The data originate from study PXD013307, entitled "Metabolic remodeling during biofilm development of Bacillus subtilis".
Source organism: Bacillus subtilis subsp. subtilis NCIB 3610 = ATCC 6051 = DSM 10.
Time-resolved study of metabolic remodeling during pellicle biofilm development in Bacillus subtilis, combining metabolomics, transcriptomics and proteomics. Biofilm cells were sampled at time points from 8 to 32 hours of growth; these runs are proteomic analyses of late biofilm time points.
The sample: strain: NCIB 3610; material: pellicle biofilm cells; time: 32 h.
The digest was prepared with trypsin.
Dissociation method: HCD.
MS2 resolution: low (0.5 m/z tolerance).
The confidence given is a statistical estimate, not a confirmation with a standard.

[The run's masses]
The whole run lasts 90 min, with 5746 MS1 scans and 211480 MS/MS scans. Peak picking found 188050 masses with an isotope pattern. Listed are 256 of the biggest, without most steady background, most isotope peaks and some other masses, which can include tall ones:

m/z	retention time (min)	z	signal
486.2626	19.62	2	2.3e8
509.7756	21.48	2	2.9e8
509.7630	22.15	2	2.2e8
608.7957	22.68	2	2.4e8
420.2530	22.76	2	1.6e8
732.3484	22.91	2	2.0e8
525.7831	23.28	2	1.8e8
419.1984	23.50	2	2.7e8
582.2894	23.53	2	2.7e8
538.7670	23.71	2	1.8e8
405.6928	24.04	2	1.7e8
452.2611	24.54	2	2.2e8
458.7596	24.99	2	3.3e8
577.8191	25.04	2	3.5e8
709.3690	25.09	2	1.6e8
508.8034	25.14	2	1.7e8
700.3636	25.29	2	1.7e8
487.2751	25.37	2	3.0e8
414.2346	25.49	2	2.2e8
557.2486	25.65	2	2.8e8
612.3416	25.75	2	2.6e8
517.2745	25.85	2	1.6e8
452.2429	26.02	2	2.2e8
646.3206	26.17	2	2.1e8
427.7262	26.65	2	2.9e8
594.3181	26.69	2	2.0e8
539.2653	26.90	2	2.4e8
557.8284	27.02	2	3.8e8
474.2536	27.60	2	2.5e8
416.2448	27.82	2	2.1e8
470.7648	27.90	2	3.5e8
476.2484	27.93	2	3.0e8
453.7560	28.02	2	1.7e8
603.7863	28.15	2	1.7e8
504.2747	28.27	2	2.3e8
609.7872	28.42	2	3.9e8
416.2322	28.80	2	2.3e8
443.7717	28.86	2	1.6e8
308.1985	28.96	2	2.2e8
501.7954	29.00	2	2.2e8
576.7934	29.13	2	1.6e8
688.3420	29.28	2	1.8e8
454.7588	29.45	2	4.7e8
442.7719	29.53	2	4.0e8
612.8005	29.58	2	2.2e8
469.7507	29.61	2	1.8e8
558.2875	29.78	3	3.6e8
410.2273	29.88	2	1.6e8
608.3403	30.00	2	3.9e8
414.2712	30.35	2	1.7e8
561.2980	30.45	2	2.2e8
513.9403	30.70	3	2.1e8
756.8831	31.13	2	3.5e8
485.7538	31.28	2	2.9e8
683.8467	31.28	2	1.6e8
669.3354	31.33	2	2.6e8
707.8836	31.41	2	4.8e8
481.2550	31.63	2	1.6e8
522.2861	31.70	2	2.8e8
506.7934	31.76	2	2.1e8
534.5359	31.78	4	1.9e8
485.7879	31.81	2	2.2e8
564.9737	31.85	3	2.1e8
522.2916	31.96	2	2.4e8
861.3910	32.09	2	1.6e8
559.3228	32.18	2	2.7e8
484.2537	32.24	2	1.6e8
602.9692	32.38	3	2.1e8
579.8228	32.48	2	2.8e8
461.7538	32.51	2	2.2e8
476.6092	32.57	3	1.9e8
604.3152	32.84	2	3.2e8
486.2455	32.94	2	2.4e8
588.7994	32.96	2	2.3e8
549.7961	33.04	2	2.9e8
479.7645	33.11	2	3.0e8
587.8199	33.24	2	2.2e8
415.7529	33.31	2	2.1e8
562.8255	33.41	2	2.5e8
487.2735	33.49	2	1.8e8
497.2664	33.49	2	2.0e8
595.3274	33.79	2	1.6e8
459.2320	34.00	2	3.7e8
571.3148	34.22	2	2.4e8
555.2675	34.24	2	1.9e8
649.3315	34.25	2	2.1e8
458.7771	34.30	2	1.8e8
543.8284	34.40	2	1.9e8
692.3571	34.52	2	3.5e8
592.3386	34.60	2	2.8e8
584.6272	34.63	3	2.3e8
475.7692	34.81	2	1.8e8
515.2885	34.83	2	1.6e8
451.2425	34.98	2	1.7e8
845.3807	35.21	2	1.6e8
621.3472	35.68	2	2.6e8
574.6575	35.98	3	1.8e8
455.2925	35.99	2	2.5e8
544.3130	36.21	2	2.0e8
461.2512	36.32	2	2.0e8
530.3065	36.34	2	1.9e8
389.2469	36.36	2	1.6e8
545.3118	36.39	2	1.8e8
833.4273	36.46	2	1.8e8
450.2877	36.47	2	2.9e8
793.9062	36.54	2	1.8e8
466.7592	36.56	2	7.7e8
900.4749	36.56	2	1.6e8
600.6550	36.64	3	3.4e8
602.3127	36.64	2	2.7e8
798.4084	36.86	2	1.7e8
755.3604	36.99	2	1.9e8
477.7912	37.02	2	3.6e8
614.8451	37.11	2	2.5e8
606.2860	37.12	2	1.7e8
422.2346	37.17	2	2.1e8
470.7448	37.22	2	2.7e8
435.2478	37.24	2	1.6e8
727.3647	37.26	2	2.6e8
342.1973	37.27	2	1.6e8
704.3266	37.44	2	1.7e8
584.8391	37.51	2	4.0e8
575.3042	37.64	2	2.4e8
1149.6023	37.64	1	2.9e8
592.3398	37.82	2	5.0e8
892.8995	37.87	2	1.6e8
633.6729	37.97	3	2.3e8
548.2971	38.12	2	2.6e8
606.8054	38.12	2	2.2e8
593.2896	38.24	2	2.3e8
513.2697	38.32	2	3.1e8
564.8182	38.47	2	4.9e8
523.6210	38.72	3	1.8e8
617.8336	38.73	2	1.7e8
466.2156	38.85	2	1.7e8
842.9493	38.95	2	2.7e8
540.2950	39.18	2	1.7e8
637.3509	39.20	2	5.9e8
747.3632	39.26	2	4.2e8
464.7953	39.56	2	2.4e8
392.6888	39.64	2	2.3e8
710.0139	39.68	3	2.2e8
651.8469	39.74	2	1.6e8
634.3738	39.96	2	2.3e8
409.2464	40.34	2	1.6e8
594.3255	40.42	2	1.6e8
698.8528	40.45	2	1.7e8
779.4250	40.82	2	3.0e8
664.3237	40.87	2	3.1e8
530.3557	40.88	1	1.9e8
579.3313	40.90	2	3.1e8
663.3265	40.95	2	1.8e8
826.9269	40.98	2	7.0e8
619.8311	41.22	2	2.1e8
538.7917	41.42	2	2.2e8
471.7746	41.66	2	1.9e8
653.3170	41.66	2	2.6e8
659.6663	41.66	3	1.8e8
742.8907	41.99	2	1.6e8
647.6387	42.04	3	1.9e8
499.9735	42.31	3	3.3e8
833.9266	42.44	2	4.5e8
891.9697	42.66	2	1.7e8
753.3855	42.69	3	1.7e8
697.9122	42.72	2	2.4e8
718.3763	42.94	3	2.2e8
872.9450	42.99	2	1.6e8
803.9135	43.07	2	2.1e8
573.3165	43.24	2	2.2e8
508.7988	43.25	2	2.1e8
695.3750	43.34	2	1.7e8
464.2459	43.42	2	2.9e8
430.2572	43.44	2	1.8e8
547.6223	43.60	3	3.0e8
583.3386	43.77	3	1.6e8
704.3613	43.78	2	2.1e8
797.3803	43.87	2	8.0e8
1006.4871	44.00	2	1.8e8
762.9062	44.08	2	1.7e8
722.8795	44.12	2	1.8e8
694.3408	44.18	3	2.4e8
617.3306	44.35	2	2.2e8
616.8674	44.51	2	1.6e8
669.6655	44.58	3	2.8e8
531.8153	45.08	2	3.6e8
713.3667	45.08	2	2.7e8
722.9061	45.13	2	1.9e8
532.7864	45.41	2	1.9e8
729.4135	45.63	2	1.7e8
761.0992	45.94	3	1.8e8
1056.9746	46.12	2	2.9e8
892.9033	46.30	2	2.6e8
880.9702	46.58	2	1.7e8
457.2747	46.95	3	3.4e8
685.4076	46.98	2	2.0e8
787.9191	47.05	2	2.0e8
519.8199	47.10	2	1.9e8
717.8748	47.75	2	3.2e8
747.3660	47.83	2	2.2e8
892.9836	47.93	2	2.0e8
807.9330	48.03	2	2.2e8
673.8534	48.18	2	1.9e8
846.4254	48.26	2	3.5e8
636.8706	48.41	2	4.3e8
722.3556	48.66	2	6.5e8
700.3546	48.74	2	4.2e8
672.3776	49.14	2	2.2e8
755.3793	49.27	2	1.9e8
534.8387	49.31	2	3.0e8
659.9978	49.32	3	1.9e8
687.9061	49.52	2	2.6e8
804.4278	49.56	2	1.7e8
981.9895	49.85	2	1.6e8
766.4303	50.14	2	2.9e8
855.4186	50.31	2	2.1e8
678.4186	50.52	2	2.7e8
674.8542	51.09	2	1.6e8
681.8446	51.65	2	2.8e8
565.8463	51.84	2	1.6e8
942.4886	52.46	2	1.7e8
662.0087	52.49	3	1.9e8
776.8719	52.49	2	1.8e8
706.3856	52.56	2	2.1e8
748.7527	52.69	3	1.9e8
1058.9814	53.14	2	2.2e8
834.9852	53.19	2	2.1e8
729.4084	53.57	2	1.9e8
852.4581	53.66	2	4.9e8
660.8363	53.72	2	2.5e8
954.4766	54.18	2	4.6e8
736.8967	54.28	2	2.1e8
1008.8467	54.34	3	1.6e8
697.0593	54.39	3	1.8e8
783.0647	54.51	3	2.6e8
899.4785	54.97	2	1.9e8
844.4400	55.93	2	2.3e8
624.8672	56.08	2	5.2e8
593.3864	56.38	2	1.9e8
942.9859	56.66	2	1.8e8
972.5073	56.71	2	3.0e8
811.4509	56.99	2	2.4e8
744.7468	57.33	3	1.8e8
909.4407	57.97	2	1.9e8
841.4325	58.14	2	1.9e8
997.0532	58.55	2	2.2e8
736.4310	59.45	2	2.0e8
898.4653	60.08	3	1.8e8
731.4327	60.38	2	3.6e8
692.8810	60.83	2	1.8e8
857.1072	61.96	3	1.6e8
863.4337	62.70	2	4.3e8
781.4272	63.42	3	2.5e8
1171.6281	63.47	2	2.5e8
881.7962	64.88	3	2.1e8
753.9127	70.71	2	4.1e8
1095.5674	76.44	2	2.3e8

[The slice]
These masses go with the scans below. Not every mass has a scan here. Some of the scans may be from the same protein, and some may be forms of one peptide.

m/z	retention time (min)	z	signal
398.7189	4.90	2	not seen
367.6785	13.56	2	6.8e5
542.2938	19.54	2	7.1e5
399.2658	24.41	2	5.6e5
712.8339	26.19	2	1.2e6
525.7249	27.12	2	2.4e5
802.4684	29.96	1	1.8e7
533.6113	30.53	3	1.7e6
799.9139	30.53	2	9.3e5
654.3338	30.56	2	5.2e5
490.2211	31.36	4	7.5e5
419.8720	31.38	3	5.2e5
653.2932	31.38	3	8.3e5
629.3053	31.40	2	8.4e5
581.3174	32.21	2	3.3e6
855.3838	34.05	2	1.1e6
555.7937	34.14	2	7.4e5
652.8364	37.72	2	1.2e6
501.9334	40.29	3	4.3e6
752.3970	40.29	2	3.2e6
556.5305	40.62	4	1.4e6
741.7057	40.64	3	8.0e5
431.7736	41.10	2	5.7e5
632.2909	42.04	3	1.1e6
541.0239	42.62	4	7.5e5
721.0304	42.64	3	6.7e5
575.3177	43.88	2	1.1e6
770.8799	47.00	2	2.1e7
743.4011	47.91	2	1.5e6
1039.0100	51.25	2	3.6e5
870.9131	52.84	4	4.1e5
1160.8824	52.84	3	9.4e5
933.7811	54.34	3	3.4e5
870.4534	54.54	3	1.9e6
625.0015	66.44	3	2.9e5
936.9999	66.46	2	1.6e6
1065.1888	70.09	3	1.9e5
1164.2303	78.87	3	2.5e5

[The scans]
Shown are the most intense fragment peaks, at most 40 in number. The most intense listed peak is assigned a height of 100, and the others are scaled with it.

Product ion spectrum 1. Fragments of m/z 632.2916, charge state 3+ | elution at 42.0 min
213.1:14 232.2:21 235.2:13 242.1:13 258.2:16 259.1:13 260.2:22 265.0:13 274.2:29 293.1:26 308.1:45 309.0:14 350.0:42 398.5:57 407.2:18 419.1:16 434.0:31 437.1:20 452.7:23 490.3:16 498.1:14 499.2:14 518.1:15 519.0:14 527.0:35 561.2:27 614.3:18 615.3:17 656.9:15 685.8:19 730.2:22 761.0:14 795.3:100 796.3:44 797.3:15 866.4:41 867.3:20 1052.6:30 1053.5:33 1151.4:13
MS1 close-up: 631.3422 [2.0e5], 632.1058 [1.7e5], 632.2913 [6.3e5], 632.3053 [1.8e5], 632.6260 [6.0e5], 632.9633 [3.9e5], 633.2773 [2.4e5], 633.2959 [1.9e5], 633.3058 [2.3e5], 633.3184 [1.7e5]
Rank 1: SGYEFC[Carbamidomethyl]VWAPHASEVR
Conf.: very high, 99%
Fragment ions:
m/z 274.2: y2 +VR
m/z 490.3: y4 +SE
m/z 561.2: y5 +A
m/z 350.0: y6++ +H
m/z 795.3: y7 +P
m/z 866.4: y8 +A
m/z 434.0: y8++
m/z 1052.6: y9 +W
m/z 527.0: y9++
m/z 1151.4: y10 +V
m/z 730.2: y12++ +FC[Carbamidomethyl]
m/z 308.1: b3 +SGY
m/z 437.1: b4 +E
m/z 419.1: b4-H2O
m/z 796.3: y7 isotope
m/z 867.3: y8 isotope

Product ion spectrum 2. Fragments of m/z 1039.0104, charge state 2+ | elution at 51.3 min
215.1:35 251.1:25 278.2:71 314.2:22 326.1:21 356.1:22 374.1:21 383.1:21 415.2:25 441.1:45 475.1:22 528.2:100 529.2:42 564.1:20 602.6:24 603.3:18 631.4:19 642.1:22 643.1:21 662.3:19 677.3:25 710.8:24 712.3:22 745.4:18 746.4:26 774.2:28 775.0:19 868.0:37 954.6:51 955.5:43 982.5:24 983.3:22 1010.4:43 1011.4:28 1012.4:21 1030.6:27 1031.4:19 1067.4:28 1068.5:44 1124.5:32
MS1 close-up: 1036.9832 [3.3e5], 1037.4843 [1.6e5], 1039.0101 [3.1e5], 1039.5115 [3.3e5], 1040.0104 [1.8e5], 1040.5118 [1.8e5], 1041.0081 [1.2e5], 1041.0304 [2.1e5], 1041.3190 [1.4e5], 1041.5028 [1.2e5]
Rank 1: LTEEDWVHINQALSYMK
Conf.: very high, 99%
Fragment ions:
m/z 278.2: y2 +MK
m/z 441.1: y3 +Y
m/z 528.2: y4 +S
m/z 712.3: y6 +AL
m/z 954.6: y8 +NQ
m/z 1067.4: y9 +I
m/z 745.4: y12++ +WVH
m/z 982.5: y16++
m/z 215.1: b2 +LT
m/z 774.2: b6
m/z 1010.4: b8 +VH
m/z 326.1: b3-H2O
m/z 529.2: y4 isotope
m/z 1011.4: b8 isotope

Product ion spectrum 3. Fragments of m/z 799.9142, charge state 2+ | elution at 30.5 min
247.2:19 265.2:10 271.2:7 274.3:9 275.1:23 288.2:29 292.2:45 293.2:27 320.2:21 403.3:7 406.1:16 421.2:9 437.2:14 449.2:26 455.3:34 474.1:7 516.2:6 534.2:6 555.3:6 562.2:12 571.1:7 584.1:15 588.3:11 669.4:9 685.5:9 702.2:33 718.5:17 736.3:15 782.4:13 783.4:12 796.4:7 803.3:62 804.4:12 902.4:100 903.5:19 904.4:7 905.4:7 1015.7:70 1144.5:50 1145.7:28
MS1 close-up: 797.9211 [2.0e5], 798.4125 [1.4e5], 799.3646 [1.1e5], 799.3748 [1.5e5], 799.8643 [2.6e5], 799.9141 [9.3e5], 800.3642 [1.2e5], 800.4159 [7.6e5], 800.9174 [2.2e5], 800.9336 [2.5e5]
Rank 1: YKYEIVTNNGEIR
Conf.: very high, 99%
Fragment ions:
m/z 288.2: y2 +IR
m/z 474.1: y4 +GE
m/z 588.3: y5 +N
m/z 702.2: y6 +N
m/z 803.3: y7 +T
m/z 902.4: y8 +V
m/z 1015.7: y9 +I
m/z 1144.5: y10 +E
m/z 718.5: y12++ +KY
m/z 292.2: b2 +YK
m/z 455.3: b3 +Y
m/z 584.1: b4 +E
m/z 796.4: b6 +IV
m/z 449.2: b7++ +T
m/z 271.2: y2-NH3
m/z 571.1: y5-NH3
m/z 274.3: b2-H2O
m/z 275.1: b2-NH3
m/z 437.2: b3-H2O
m/z 669.4: a5
m/z 804.4: y7 isotope
m/z 903.5: y8 isotope
m/z 1145.7: y10 isotope

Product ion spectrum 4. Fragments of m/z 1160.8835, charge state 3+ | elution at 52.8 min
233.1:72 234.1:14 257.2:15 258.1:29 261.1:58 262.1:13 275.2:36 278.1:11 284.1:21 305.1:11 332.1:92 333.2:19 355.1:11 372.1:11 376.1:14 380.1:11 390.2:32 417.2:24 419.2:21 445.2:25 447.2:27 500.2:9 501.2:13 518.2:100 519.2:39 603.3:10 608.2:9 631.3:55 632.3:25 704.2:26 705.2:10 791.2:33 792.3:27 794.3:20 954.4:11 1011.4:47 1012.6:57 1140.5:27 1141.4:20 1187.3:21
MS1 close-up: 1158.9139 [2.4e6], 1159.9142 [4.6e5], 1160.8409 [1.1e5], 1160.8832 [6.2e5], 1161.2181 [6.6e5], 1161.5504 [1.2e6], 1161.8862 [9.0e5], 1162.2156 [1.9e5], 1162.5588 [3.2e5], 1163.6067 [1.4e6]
Rank 1: ADPYAIYSEVRPNTASLTYDLEGYSWQDQK
Conf.: high, 90%
Fragment ions:
m/z 275.2: y2 +QK
m/z 390.2: y3 +D
m/z 704.2: y5 +WQ
m/z 791.2: y6 +S
m/z 954.4: y7 +Y
m/z 1011.4: y8 +G
m/z 1140.5: y9 +E
m/z 284.1: b3 +ADP
m/z 447.2: b4 +Y
m/z 631.3: b6 +AI
m/z 794.3: b7 +Y
m/z 257.2: y2-H2O
m/z 258.1: y2-NH3
m/z 372.1: y3-H2O
m/z 419.2: a4
m/z 603.3: a6
m/z 500.2: b5-H2O or y4-H2O
m/z 501.2: y4-NH3 or b5-NH3
m/z 518.2: y4 or b5
m/z 632.3: b6 isotope
m/z 705.2: y5 isotope
m/z 1141.4: y9 isotope

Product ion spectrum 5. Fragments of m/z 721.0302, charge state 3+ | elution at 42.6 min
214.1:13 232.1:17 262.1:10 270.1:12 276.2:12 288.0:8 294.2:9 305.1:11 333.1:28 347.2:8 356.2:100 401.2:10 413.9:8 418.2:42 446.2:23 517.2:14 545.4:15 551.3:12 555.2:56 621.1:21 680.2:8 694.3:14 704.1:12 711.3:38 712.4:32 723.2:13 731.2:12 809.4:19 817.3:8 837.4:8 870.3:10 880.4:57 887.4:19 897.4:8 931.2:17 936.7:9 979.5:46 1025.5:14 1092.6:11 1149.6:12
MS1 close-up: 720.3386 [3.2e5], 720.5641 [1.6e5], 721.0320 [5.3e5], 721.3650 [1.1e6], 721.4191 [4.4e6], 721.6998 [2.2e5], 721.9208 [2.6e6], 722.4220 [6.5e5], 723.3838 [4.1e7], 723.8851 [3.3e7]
Rank 1: AAASPTAHDVYLFHEGSLFK
Conf.: high, 90%
Fragment ions:
m/z 294.2: y2 +FK
m/z 551.3: y5 +GSL
m/z 680.2: y6 +E
m/z 817.3: y7 +H
m/z 555.2: y14+++
m/z 931.2: y16++ +PT
m/z 214.1: b3 +AAA
m/z 276.2: y2-H2O or y5++
m/z 621.1: y10++ or y16+++

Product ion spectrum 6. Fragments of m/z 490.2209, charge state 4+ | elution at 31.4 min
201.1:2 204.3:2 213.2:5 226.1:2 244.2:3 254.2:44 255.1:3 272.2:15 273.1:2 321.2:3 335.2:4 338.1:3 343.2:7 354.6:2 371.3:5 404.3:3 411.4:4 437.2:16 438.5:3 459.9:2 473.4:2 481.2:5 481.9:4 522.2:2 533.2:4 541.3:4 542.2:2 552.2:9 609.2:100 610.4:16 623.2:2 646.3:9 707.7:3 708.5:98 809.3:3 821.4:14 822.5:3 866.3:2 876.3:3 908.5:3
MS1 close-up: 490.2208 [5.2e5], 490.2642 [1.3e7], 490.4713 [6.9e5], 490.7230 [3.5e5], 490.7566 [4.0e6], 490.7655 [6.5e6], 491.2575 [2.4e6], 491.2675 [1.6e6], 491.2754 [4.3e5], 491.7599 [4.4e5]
Rank 1: VAGDFNSWSGEEHVMHR
Conf.: high, 90%
Fragment ions:
m/z 541.3: y9++
m/z 343.2: b4
m/z 708.5: b13++

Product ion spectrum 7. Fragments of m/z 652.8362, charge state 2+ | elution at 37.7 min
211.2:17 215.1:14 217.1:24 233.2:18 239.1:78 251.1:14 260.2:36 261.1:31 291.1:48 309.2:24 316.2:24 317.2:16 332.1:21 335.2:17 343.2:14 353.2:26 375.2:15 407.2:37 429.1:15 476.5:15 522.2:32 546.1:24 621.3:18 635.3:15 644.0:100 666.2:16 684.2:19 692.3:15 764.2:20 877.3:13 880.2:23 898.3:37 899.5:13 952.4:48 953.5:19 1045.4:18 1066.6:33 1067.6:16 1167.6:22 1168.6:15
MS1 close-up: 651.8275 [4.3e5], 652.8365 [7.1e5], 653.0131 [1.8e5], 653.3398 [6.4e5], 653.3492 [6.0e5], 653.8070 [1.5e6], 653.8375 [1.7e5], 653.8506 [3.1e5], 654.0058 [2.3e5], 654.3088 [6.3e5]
Rank 1: HTNPYAVDFLK
Conf.: very high, 99%
Fragment ions:
m/z 260.2: y2 +LK
m/z 407.2: y3 +F
m/z 522.2: y4 +D
m/z 621.3: y5 +V
m/z 692.3: y6 +A
m/z 952.4: y8 +PY
m/z 1066.6: y9 +N
m/z 1167.6: y10 +T
m/z 239.1: b2 +HT
m/z 353.2: b3 +N
m/z 684.2: b6 +PYA
m/z 898.3: b8 +VD
m/z 1045.4: b9 +F
m/z 335.2: b3-H2O
m/z 666.2: b6-H2O
m/z 880.2: b8-H2O
m/z 211.2: a2
m/z 644.0: precursor-H2O++
m/z 899.5: b8 isotope
m/z 953.5: y8 isotope
m/z 1067.6: y9 isotope
m/z 1168.6: y10 isotope

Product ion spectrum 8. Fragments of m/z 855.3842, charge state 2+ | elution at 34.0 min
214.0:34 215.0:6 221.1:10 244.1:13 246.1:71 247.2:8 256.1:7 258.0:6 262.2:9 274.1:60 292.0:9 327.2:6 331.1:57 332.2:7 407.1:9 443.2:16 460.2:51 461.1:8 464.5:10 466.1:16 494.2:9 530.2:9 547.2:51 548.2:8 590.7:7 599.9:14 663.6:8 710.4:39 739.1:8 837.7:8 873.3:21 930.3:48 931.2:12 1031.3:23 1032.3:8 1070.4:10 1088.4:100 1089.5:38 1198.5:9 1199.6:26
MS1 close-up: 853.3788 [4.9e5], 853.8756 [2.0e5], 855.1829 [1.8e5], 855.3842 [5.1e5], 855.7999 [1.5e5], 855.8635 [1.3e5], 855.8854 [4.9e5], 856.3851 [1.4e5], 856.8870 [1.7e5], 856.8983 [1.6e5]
Rank 1: SWGYQGTGYYSPTSR
Conf.: very high, 99%
Fragment ions:
m/z 262.2: y2 +SR
m/z 460.2: y4 +PT
m/z 547.2: y5 +S
m/z 710.4: y6 +Y
m/z 873.3: y7 +Y
m/z 930.3: y8 +G
m/z 1031.3: y9 +T
m/z 1088.4: y10 +G
m/z 274.1: b2 +SW
m/z 331.1: b3 +G
m/z 494.2: b4 +Y
m/z 244.1: y2-H2O
m/z 443.2: y4-NH3
m/z 530.2: y5-NH3
m/z 1070.4: y10-H2O
m/z 1198.5: y11-H2O
m/z 599.9: y11-H2O++
m/z 256.1: b2-H2O
m/z 246.1: a2
m/z 466.1: a4 or y8++
m/z 461.1: y4 isotope
m/z 548.2: y5 isotope
m/z 931.2: y8 isotope
m/z 1032.3: y9 isotope
m/z 1089.5: y10 isotope

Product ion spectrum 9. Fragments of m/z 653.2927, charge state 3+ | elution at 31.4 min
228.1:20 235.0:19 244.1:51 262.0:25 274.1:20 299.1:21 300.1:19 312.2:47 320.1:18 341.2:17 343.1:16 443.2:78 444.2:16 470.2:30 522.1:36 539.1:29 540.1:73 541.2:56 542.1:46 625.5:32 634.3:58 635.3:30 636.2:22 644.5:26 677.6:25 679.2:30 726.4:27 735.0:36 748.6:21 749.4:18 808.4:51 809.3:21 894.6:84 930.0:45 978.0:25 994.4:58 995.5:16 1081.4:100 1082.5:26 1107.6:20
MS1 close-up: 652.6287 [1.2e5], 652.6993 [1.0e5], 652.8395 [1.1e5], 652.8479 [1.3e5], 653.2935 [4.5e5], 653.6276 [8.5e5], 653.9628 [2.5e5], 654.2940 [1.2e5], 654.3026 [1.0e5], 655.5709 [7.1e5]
Rank 1: VAGDFNSWSGEEHVMHR
Conf.: very high, 99%
Fragment ions:
m/z 312.2: y2 +HR
m/z 443.2: y3 +M
m/z 679.2: y5 +HV
m/z 808.4: y6 +E
m/z 994.4: y8 +GE
m/z 1081.4: y9 +S
m/z 634.3: y10++ +W
m/z 677.6: y11++ +S
m/z 735.0: y12++ +N
m/z 894.6: y15++ +GDF
m/z 930.0: y16++ +A
m/z 228.1: b3 +VAG
m/z 343.1: b4 +D
m/z 444.2: y3 isotope
m/z 809.3: y6 isotope
m/z 995.5: y8 isotope
m/z 1082.5: y9 isotope

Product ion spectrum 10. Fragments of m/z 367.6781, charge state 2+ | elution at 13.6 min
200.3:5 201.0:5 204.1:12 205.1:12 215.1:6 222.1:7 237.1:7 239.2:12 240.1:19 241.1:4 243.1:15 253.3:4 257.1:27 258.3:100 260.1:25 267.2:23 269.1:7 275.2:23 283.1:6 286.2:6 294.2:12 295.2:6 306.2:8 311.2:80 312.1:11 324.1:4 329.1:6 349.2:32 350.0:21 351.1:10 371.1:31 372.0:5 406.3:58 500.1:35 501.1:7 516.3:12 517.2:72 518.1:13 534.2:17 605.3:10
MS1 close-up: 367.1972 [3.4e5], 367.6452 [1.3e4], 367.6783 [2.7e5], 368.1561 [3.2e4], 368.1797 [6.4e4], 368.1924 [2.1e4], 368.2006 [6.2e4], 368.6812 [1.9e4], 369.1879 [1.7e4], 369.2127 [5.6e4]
Rank 1: unidentified

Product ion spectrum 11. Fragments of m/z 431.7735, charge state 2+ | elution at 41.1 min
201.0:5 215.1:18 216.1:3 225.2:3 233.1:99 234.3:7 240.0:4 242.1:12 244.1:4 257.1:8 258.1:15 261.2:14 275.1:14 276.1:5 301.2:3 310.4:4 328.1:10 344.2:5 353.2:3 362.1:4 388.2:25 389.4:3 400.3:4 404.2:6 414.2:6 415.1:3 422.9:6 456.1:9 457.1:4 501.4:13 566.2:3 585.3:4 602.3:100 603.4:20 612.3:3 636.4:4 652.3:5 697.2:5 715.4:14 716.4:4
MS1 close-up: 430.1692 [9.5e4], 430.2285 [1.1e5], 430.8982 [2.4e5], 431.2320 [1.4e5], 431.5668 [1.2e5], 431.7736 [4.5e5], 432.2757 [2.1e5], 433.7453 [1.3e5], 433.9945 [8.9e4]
Rank 1: FITLLQK
Conf.: very high, 99%
Fragment ions:
m/z 275.1: y2 +QK
m/z 388.2: y3 +L
m/z 501.4: y4 +L
m/z 602.3: y5 +T
m/z 715.4: y6 +I
m/z 261.2: b2 +FI
m/z 362.1: b3 +T
m/z 716.4: b6 +LLQ
m/z 257.1: y2-H2O
m/z 258.1: y2-NH3
m/z 585.3: y5-NH3
m/z 344.2: b3-H2O
m/z 233.1: a2
m/z 422.9: precursor-H2O++
m/z 389.4: y3 isotope
m/z 603.4: y5 isotope

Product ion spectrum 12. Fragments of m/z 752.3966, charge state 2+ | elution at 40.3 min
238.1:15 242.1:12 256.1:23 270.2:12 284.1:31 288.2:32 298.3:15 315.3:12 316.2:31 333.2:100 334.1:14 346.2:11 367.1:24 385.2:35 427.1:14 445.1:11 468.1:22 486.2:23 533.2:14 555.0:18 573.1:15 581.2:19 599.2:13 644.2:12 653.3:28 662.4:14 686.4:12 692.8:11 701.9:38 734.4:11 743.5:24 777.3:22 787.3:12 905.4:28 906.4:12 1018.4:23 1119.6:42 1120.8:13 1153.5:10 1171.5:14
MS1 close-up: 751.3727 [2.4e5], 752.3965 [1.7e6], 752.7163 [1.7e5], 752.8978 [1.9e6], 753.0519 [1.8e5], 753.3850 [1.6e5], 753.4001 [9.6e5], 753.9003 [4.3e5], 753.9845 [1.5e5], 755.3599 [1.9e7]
Rank 1: TPWTLKDETVWK
Conf.: very high, 99%
Fragment ions:
m/z 333.2: y2 +WK
m/z 533.2: y4 +TV
m/z 662.4: y5 +E
m/z 777.3: y6 +D
m/z 905.4: y7 +K
m/z 1018.4: y8 +L
m/z 1119.6: y9 +T
m/z 653.3: y10++ +W
m/z 701.9: y11++ +P
m/z 385.2: b3 +TPW
m/z 486.2: b4 +T
m/z 599.2: b5 +L
m/z 1171.5: b10
m/z 692.8: y11-H2O++
m/z 367.1: b3-H2O
m/z 468.1: b4-H2O
m/z 581.2: b5-H2O
m/z 1153.5: b10-H2O
m/z 644.2: y5-H2O or y10-H2O++
m/z 743.5: precursor-H2O++
m/z 906.4: y7 isotope
m/z 1120.8: y9 isotope

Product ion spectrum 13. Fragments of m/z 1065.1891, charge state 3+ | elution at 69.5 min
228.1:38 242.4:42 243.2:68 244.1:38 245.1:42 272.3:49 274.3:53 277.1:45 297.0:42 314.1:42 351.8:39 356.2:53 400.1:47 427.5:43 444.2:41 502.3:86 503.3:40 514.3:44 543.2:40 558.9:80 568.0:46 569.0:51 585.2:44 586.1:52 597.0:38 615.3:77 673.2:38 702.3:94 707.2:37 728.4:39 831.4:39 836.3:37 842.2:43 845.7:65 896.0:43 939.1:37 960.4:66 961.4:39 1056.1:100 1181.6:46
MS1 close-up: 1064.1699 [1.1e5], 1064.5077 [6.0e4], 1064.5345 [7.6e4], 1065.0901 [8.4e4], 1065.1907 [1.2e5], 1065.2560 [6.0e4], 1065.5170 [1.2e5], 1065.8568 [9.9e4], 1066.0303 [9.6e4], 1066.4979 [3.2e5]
Rank 1: YLLANGLGSDTDIAVQDDIEEEESLDIVR at M+1
Conf.: high, 90%
Fragment ions:
m/z 502.3: y4
m/z 615.3: y5 +L
m/z 702.3: y6 +S
m/z 351.8: y6++
m/z 831.4: y7 +E
m/z 960.4: y8 +E
m/z 845.7: y14++
m/z 277.1: b2 +YL
m/z 1181.6: b22++
m/z 961.4: y8 isotope

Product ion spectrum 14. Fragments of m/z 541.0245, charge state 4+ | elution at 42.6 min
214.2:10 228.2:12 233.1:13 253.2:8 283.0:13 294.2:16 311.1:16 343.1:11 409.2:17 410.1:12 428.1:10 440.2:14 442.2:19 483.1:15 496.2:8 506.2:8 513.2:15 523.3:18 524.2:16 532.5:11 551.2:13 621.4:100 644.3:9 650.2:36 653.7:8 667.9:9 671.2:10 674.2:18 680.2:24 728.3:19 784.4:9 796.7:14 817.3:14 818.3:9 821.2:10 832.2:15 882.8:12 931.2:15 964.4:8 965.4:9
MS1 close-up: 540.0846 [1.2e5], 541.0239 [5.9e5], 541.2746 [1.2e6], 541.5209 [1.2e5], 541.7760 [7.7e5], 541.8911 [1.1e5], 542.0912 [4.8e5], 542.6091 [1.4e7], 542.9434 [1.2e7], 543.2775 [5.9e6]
Same neutral mass as scan 5, at another charge and at about the same time. Shared peaks include scan 5's b3, y2, y5, y6, y7 and y16++.
Rank 1: AAASPTAHDVYLFHEGSLFK
Conf.: very high, 99%
Fragment ions:
m/z 294.2: y2 +FK
m/z 551.2: y5 +GSL
m/z 680.2: y6 +E
m/z 817.3: y7 +H
m/z 409.2: y7++
m/z 964.4: y8 +F
m/z 728.3: y12++
m/z 832.2: y14++ +AH
m/z 882.8: y15++ +T
m/z 931.2: y16++ +P
m/z 650.2: y17+++ +S
m/z 214.2: b3 +AAA
m/z 283.0: b4-H2O
m/z 796.7: y13++ or b15-H2O++
m/z 818.3: y7 isotope

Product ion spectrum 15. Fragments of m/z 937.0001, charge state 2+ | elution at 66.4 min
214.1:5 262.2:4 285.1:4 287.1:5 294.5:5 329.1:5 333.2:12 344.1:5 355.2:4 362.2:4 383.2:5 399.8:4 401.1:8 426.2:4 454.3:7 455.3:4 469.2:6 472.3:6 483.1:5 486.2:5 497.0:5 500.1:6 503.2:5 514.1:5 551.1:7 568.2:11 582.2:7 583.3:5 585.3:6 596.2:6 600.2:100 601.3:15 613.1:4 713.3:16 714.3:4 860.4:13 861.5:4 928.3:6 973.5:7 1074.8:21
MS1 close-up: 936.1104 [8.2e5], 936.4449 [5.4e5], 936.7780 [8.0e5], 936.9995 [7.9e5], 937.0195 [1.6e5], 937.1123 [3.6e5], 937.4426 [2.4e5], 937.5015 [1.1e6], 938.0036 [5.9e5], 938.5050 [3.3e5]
Rank 1: VNDNGIWTLFIPGIGEK
Conf.: very high, 99%
Fragment ions:
m/z 333.2: y3 +GEK
m/z 503.2: y5 +GI
m/z 600.2: y6 +P
m/z 713.3: y7 +I
m/z 860.4: y8 +F
m/z 973.5: y9 +L
m/z 1074.8: y10 +T
m/z 214.1: b2 +VN
m/z 329.1: b3 +D
m/z 500.1: b5 +NG
m/z 613.1: b6 +I
m/z 486.2: y5-NH3
m/z 582.2: y6-H2O
m/z 426.2: b4-NH3
m/z 483.1: b5-NH3
m/z 596.2: b6-NH3
m/z 472.3: a5
m/z 585.3: a6
m/z 601.3: y6 isotope
m/z 714.3: y7 isotope
m/z 861.5: y8 isotope

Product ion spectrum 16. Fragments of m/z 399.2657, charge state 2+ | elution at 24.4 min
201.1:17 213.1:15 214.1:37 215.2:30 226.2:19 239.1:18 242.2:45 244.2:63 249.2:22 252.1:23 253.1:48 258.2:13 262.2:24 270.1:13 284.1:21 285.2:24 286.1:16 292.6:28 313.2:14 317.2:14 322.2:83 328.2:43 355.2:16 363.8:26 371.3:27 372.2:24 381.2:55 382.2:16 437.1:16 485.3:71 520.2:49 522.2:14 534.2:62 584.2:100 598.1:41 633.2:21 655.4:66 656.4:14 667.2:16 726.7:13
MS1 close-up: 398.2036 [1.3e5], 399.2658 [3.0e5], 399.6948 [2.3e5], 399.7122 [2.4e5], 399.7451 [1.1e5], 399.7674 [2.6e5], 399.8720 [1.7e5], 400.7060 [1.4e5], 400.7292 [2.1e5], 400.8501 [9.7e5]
Rank 1: unidentified

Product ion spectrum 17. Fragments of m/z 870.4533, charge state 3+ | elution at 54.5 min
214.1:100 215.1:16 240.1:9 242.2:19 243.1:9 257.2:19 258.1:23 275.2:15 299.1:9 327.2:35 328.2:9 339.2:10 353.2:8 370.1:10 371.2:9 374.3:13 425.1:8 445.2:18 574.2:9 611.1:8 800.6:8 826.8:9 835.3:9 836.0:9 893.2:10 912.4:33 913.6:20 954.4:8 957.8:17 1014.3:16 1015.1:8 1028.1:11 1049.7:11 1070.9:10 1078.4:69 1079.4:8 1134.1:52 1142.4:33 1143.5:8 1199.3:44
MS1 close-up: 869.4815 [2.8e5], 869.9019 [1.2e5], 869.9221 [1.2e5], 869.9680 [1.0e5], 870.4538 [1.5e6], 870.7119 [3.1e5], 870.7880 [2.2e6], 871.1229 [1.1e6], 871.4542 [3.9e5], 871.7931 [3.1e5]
Rank 1: NVIQGALEDAGSALKDDPLQEAVQK
Conf.: very high, 99%
Fragment ions:
m/z 275.2: y2 +QK
m/z 374.3: y3 +V
m/z 445.2: y4 +A
m/z 574.2: y5 +E
m/z 912.4: y8 +PLQ
m/z 1142.4: y10 +DD
m/z 835.3: y16++
m/z 893.2: y17++ +D
m/z 957.8: y18++ +E
m/z 1014.3: y19++ +L
m/z 1049.7: y20++ +A
m/z 1078.4: y21++ +G
m/z 214.1: b2 +NV
m/z 327.2: b3 +I
m/z 954.4: b19++
m/z 257.2: y2-H2O
m/z 258.1: y2-NH3
m/z 299.1: a3
m/z 913.6: y8 isotope
m/z 1143.5: y10 isotope

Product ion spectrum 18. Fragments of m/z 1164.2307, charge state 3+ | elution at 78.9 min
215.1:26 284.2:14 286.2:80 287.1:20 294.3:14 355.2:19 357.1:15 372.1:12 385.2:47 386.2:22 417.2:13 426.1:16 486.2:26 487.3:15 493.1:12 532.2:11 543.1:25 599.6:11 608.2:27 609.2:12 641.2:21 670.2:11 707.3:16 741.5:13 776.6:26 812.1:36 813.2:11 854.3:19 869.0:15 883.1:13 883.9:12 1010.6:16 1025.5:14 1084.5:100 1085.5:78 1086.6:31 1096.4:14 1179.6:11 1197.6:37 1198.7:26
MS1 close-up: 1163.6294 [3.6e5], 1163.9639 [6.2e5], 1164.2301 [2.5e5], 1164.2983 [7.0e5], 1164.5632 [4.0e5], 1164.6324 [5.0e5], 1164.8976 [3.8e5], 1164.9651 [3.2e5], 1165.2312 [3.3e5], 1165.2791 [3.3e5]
Rank 1: EGPPEEMIETSVLEEIYDMTIPIQTIDNQR
Conf.: high, 90%
Fragment ions:
m/z 417.2: y3 +NQR
m/z 532.2: y4 +D
m/z 1084.5: y9
m/z 1197.6: y10 +I
m/z 599.6: y10++
m/z 284.2: b3 +EGP
m/z 286.2: y2-NH3
m/z 1179.6: y10-H2O
m/z 1085.5: y9 isotope
m/z 1198.7: y10 isotope

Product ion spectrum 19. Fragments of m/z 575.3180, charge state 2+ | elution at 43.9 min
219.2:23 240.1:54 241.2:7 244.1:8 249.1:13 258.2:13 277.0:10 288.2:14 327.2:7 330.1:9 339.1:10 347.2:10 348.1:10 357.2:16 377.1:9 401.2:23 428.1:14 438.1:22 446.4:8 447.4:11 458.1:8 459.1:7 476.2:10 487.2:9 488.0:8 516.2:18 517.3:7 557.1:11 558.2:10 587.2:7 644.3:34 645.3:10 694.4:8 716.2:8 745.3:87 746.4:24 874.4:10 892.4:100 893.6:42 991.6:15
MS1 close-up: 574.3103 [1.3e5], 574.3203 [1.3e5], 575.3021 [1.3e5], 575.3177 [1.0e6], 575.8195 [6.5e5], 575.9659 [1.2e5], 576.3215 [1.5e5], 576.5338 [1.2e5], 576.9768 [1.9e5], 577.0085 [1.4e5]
Rank 1: ASVFTQDLLR
Conf.: very high, 99%
Fragment ions:
m/z 288.2: y2 +LR
m/z 401.2: y3 +L
m/z 516.2: y4 +D
m/z 644.3: y5 +Q
m/z 745.3: y6 +T
m/z 892.4: y7 +F
m/z 991.6: y8 +V
m/z 258.2: b3 +ASV
m/z 874.4: y7-H2O
m/z 240.1: b3-H2O
m/z 377.1: a4
m/z 517.3: y4 isotope
m/z 645.3: y5 isotope
m/z 746.4: y6 isotope

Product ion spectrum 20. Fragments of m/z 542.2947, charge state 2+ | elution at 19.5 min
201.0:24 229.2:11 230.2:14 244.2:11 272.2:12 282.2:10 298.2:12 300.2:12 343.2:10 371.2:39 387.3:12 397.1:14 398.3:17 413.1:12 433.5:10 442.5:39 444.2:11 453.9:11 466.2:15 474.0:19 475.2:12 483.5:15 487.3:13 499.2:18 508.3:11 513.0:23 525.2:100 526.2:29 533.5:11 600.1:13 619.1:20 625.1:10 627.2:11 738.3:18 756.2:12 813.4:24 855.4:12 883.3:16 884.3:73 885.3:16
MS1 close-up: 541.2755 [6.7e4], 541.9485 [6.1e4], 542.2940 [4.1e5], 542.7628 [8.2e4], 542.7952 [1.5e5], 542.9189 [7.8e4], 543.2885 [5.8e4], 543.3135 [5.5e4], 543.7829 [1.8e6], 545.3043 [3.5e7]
Rank 1: SIAGQTEHLK
Conf.: very high, 99%
Fragment ions:
m/z 397.1: y3 +HLK
m/z 627.2: y5 +TE
m/z 883.3: y8 +AGQ
m/z 442.5: y8++
m/z 201.0: b2 +SI
m/z 272.2: b3 +A
m/z 508.3: y4-H2O
m/z 738.3: y6-NH3
m/z 244.2: a3
m/z 533.5: precursor-H2O++

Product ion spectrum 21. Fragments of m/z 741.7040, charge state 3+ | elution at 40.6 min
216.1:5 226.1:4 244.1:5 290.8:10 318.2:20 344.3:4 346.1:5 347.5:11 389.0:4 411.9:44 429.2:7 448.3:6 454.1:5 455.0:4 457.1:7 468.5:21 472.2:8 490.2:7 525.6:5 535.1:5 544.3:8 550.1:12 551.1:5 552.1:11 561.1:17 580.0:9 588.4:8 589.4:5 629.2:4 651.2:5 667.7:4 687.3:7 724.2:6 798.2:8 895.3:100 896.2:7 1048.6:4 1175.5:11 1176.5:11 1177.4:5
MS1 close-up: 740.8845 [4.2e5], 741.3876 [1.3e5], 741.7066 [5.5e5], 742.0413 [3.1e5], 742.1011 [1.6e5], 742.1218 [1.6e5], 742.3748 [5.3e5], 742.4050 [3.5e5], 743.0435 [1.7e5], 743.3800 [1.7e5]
Rank 1: HGFTHIELLPVYEHPYDR
Conf.: high, 90%
Fragment ions:
m/z 550.1: y4
m/z 687.3: y5 +H
m/z 490.2: y7++ +YE
m/z 1175.5: y9 +PV
m/z 290.8: b5++
m/z 347.5: b6++ +I
m/z 411.9: b7++ +E
m/z 468.5: b8++ +L
m/z 1048.6: b9 +L
m/z 552.1: a5
m/z 580.0: b5 or y9-NH3++
m/z 551.1: y4 isotope

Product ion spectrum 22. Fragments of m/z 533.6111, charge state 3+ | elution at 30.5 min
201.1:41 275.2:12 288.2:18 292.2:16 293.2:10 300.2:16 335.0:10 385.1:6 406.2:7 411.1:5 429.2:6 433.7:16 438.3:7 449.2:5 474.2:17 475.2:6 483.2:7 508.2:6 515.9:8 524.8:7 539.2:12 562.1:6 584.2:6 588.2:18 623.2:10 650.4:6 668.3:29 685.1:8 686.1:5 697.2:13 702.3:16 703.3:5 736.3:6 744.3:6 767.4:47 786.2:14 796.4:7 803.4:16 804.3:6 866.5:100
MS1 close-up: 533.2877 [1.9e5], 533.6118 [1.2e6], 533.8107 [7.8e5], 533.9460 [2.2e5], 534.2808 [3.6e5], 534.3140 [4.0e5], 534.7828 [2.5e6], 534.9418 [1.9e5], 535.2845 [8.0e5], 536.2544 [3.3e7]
Same neutral mass as scan 3, at another charge and at about the same time. The peaks in common include that scan's b4, b6, b7++, y2, y4, y5, y6 and y7.
Rank 1: YKYEIVTNNGEIR
Conf.: very high, 99%
Fragment ions:
m/z 288.2: y2 +IR
m/z 474.2: y4 +GE
m/z 588.2: y5 +N
m/z 702.3: y6 +N
m/z 803.4: y7 +T
m/z 508.2: y9++ +IV
m/z 292.2: b2 +YK
m/z 584.2: b4 +YE
m/z 697.2: b5 +I
m/z 796.4: b6 +V
m/z 449.2: b7++ +T
m/z 475.2: y4 isotope
m/z 703.3: y6 isotope
m/z 804.3: y7 isotope

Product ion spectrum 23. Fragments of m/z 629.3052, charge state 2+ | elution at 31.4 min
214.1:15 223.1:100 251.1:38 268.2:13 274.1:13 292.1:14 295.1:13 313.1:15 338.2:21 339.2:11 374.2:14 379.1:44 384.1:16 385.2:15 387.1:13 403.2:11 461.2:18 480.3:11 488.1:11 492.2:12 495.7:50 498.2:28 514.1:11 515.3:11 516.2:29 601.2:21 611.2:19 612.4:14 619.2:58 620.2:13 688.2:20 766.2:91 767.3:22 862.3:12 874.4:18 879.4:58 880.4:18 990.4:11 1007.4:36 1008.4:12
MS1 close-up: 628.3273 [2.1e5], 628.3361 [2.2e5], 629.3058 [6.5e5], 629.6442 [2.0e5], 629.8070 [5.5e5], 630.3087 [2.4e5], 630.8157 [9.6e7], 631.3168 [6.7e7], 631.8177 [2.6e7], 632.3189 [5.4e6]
Rank 1: SYQLFGSHYR
Conf.: very high, 99%
Fragment ions:
m/z 338.2: y2 +YR
m/z 619.2: y5 +GSH
m/z 766.2: y6 +F
m/z 879.4: y7 +L
m/z 1007.4: y8 +Q
m/z 251.1: b2 +SY
m/z 379.1: b3 +Q
m/z 492.2: b4 +L
m/z 601.2: y5-H2O
m/z 862.3: y7-NH3
m/z 990.4: y8-NH3
m/z 223.1: a2
m/z 767.3: y6 isotope
m/z 880.4: y7 isotope
m/z 1008.4: y8 isotope

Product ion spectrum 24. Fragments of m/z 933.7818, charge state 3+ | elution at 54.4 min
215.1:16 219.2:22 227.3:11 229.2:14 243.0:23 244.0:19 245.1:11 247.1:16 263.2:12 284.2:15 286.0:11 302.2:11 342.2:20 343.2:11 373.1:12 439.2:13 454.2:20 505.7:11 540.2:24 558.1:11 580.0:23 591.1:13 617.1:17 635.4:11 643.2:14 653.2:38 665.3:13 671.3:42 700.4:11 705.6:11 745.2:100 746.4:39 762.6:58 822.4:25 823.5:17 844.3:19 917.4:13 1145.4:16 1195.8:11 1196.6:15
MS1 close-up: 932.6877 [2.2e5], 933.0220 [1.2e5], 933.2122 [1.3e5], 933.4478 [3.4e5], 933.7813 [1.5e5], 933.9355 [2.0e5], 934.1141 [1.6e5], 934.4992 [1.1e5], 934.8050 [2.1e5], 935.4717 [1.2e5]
Rank 1: FVDEC[Carbamidomethyl]HQQNIGVILDWVPGHFC[Carbamidomethyl]K at M+1
Conf.: moderate, 80%
Fragment ions:
m/z 454.2: y3 +FC[Carbamidomethyl]K
m/z 591.1: y4 +H
m/z 745.2: y6 +PG
m/z 373.1: y6++
m/z 844.3: y7 +V
m/z 1145.4: y9 +DW
m/z 671.3: y17+++
m/z 247.1: b2 +FV
m/z 746.4: y6 isotope

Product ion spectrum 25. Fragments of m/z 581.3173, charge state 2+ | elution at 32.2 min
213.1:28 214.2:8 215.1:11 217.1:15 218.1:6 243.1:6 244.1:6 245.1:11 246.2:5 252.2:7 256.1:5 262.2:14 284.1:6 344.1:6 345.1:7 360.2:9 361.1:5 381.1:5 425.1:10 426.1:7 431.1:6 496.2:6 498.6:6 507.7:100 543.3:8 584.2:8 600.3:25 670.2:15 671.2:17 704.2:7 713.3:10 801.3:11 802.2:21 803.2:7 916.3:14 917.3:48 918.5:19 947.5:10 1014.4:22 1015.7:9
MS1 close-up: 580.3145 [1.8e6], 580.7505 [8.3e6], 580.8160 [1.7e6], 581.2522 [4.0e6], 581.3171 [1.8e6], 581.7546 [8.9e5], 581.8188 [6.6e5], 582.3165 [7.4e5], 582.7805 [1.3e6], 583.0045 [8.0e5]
Rank 1: ITSFIGPNGAGK
Conf.: high, 90%
Fragment ions:
m/z 543.3: y6
m/z 600.3: y7 +G
m/z 713.3: y8 +I
m/z 947.5: y10 +SF
m/z 215.1: b2 +IT
m/z 284.1: b3-H2O

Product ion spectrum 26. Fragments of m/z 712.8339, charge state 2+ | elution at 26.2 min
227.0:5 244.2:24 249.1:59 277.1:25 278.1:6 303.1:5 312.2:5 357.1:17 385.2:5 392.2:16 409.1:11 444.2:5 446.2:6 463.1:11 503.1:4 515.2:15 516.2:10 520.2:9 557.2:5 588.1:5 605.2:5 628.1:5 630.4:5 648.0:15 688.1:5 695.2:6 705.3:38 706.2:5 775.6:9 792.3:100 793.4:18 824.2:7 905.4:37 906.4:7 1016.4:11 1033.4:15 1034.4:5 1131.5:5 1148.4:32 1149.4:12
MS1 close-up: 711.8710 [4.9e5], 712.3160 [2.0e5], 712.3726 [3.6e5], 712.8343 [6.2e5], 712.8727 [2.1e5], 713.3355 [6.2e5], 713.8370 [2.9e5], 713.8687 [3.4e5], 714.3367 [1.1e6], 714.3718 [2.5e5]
Rank 1: YLDQLSGGQC[Carbamidomethyl]QR
Conf.: very high, 99%
Fragment ions:
m/z 303.1: y2 +QR
m/z 463.1: y3 +C[Carbamidomethyl]
m/z 648.0: y5 +GQ
m/z 705.3: y6 +G
m/z 792.3: y7 +S
m/z 905.4: y8 +L
m/z 1033.4: y9 +Q
m/z 1148.4: y10 +D
m/z 277.1: b2 +YL
m/z 392.2: b3 +D
m/z 520.2: b4 +Q
m/z 446.2: y3-NH3
m/z 444.2: y8-H2O++
m/z 1016.4: y9-NH3
m/z 1131.5: y10-NH3
m/z 503.1: b4-NH3
m/z 249.1: a2
m/z 605.2: a5
m/z 706.2: y6 isotope
m/z 793.4: y7 isotope
m/z 906.4: y8 isotope
m/z 1034.4: y9 isotope
m/z 1149.4: y10 isotope

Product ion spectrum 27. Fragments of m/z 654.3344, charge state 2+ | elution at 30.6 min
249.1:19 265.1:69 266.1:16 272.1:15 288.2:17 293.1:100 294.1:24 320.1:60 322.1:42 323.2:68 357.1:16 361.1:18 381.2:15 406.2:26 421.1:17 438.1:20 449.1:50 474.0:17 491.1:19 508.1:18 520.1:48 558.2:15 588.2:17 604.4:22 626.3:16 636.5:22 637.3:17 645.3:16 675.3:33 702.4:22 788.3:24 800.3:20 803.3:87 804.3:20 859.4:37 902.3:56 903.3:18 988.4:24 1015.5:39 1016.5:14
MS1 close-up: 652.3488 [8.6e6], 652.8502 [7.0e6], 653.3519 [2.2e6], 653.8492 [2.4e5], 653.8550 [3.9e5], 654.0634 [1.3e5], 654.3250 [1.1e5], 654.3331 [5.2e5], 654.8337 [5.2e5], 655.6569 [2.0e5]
Relative to scan 22, this peptide measures about 291.16 Da lighter. Recurring here: that scan's y2, y5, y6 and y7. Moved by the same mass: scan 22's b4 to 293.1 (b2 here), b5 to 406.2 (b3 here).
Rank 1: YEIVTNNGEIR
Conf.: very high, 99%
Fragment ions:
m/z 288.2: y2 +IR
m/z 588.2: y5 +NGE
m/z 702.4: y6 +N
m/z 803.3: y7 +T
m/z 902.3: y8 +V
m/z 1015.5: y9 +I
m/z 293.1: b2 +YE
m/z 406.2: b3 +I
m/z 265.1: a2
m/z 645.3: precursor-H2O++
m/z 804.3: y7 isotope
m/z 903.3: y8 isotope
m/z 1016.5: y9 isotope

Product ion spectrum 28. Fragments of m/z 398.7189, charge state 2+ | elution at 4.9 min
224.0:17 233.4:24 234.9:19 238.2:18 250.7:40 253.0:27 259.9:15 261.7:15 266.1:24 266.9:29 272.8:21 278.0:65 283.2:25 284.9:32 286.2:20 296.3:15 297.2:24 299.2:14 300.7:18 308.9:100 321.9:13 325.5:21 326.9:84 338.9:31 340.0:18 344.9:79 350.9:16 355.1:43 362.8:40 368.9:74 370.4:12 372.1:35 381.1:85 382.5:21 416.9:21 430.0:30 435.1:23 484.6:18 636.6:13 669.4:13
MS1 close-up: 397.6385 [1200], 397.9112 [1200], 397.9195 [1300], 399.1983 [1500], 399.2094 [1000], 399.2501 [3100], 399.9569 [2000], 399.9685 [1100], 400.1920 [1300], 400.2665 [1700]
Rank 1: no reliable match

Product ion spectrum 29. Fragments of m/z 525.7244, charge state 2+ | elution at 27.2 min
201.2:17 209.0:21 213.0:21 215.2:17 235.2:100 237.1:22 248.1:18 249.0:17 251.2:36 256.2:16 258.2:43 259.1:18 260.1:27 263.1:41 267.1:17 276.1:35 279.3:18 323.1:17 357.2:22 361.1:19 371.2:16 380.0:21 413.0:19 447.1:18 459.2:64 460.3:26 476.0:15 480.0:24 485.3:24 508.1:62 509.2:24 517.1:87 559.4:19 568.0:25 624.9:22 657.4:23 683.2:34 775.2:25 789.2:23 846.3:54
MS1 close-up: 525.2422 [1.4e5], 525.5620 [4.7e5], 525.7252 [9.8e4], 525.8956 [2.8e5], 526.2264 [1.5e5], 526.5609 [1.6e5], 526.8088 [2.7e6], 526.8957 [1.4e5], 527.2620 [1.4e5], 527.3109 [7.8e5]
Rank 1: GFYDYEEK
Conf.: moderate, 70%
Fragment ions:
m/z 276.1: y2 +EK
m/z 683.2: y5 +DYE
m/z 846.3: y6 +Y
m/z 775.2: b6
m/z 517.1: precursor-H2O++

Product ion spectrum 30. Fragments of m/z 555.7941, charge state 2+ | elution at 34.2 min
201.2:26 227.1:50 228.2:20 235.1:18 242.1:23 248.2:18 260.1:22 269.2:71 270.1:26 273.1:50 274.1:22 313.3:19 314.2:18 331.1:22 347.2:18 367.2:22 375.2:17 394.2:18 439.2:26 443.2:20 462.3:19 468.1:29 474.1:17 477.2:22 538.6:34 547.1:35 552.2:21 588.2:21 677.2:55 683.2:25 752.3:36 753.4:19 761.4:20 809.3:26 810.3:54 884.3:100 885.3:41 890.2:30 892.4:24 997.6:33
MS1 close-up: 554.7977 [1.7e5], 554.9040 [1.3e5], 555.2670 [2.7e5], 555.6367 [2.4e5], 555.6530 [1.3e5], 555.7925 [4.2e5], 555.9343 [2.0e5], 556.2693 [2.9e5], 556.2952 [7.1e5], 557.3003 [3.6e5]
Rank 1: ILSNDEGILH
Conf.: very high, 99%
Fragment ions:
m/z 269.2: y2 +LH
m/z 439.2: y4 +GI
m/z 683.2: y6 +DE
m/z 884.3: y8 +SN
m/z 997.6: y9 +L
m/z 227.1: b2 +IL
m/z 547.1: precursor-H2O++
m/z 885.3: y8 isotope

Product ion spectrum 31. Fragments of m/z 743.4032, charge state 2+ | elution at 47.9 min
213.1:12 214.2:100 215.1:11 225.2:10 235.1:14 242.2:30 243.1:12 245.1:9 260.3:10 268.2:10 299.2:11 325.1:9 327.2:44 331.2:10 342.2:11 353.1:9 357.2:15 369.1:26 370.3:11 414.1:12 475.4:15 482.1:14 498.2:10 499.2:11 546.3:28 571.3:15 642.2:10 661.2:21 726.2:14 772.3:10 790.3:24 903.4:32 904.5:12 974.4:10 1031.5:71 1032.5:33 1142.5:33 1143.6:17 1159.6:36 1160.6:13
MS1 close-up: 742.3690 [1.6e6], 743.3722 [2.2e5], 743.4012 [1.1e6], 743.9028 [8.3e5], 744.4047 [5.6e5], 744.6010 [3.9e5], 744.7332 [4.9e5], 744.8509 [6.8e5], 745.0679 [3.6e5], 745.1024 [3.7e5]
Rank 1: NVIQGALEDAGSALK
Conf.: very high, 99%
Fragment ions:
m/z 260.3: y2 +LK
m/z 331.2: y3 +A
m/z 475.4: y5 +GS
m/z 546.3: y6 +A
m/z 661.2: y7 +D
m/z 790.3: y8 +E
m/z 903.4: y9 +L
m/z 974.4: y10 +A
m/z 1031.5: y11 +G
m/z 1159.6: y12 +Q
m/z 214.2: b2 +NV
m/z 327.2: b3 +I
m/z 242.2: y2-H2O
m/z 772.3: y8-H2O
m/z 1142.5: y12-NH3
m/z 299.2: a3
m/z 904.5: y9 isotope
m/z 1032.5: y11 isotope
m/z 1143.6: y12-NH3 isotope
m/z 1160.6: y12 isotope

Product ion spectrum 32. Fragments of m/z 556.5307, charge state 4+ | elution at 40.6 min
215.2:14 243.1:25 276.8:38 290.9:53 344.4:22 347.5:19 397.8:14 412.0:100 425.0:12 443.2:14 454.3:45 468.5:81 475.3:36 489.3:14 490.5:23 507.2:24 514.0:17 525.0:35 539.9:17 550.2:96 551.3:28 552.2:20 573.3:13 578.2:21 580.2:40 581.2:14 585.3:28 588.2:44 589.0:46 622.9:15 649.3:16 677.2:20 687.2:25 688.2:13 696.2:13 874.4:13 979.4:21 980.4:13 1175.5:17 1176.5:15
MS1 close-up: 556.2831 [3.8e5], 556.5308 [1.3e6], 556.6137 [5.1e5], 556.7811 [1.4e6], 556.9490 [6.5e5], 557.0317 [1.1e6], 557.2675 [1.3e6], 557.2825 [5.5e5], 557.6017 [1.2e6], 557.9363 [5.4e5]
Same neutral mass as scan 21, at another charge and at about the same time. Shared peaks include that scan's b5++, b7++, y4, y5 and y9.
Rank 1: HGFTHIELLPVYEHPYDR
Conf.: very high, 99%
Fragment ions:
m/z 550.2: y4
m/z 687.2: y5 +H
m/z 979.4: y7 +YE
m/z 539.9: y8++ +V
m/z 1175.5: y9 +P
m/z 588.2: y9++
m/z 677.2: y16+++
m/z 696.2: y17+++ +G
m/z 443.2: b4
m/z 580.2: b5 +H
m/z 290.9: b5++
m/z 412.0: b7++ +IE
m/z 525.0: b9++ +LL
m/z 573.3: b10++ +P
m/z 622.9: b11++ +V
m/z 425.0: b4-H2O
m/z 551.3: y4 isotope
m/z 581.2: b5 isotope
m/z 688.2: y5 isotope
m/z 980.4: y7 isotope
m/z 1176.5: y9 isotope

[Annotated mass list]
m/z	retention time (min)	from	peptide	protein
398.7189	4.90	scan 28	unknown	-
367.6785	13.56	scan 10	unknown	-
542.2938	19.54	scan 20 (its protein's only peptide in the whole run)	SIAGQTEHLK	bceS (rests on one peptide)
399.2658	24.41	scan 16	unknown	-
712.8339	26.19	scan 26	YLDQLSGGQC[Carbamidomethyl]QR	yclP
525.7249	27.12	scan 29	GFYDYEEK (uncertain)	mmgB, if the peptide is right
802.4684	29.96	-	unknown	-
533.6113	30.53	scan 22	YKYEIVTNNGEIR	glgB
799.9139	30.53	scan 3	YKYEIVTNNGEIR	glgB
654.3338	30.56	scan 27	YEIVTNNGEIR	glgB
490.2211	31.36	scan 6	VAGDFNSWSGEEHVMHR	glgB
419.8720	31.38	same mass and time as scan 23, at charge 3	SYQLFGSHYR	glgB
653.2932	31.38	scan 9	VAGDFNSWSGEEHVMHR	glgB
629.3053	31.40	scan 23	SYQLFGSHYR	glgB
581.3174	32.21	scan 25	ITSFIGPNGAGK	yclP
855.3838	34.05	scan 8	SWGYQGTGYYSPTSR	glgB
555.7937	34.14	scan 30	ILSNDEGILH	yqxD
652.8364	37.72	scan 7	HTNPYAVDFLK	glgB
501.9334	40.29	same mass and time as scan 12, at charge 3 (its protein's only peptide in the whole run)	TPWTLKDETVWK	sdpI (rests on one peptide)
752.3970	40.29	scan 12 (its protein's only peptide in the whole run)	TPWTLKDETVWK	sdpI (rests on one peptide)
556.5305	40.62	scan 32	HGFTHIELLPVYEHPYDR	glgB
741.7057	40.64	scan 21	HGFTHIELLPVYEHPYDR	glgB
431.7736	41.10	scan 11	FITLLQK	yqxD
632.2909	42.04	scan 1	SGYEFC[Carbamidomethyl]VWAPHASEVR	glgB
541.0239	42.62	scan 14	AAASPTAHDVYLFHEGSLFK	glgB
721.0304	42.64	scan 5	AAASPTAHDVYLFHEGSLFK	glgB
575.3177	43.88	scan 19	ASVFTQDLLR	glgB
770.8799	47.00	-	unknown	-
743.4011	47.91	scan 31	NVIQGALEDAGSALK	sspJ
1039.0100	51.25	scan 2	LTEEDWVHINQALSYMK	yclP
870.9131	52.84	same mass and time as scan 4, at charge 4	ADPYAIYSEVRPNTASLTYDLEGYSWQDQK	glgB
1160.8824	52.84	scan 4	ADPYAIYSEVRPNTASLTYDLEGYSWQDQK	glgB
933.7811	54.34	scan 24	FVDEC[Carbamidomethyl]HQQNIGVILDWVPGHFC[Carbamidomethyl]K at M+1 (uncertain)	glgB, if the peptide is right
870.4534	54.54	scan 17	NVIQGALEDAGSALKDDPLQEAVQK	sspJ
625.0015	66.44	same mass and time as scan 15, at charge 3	VNDNGIWTLFIPGIGEK	glgB
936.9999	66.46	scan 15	VNDNGIWTLFIPGIGEK	glgB
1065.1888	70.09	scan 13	YLLANGLGSDTDIAVQDDIEEEESLDIVR at M+1	yvyD
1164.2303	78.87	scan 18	EGPPEEMIETSVLEEIYDMTIPIQTIDNQR	yclP

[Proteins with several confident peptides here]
- Scans 1, 3, 4, 5, 6, 7, 8, 9, 14, 15, 19, 21, 22, 23, 27 and 32: 12 peptides of 1,4-alpha-glucan branching enzyme GlgB (glgB, P39118). These scans cover residues 2-31, 37-86, 89-101, 104-133, 183-215, 324-334 and 491-500 of its 627 residues. Scan 24 may belong here too.
- Scans 2, 18, 25 and 26: 4 peptides of Petrobactin import ATP-binding protein YclP (yclP, P94420). These scans cover residues 29-40, 108-124, 132-143 and 217-246 of its 252 residues.
- Scans 11 and 30: 2 peptides of UPF0178 protein YqxD (yqxD, P17868). These scans cover residues 148-164 of its 164 residues.
- Scans 17 and 31: 2 peptides of Small, acid-soluble spore protein J (sspJ, Q7WY58). These scans cover residues 17-41 of its 46 residues.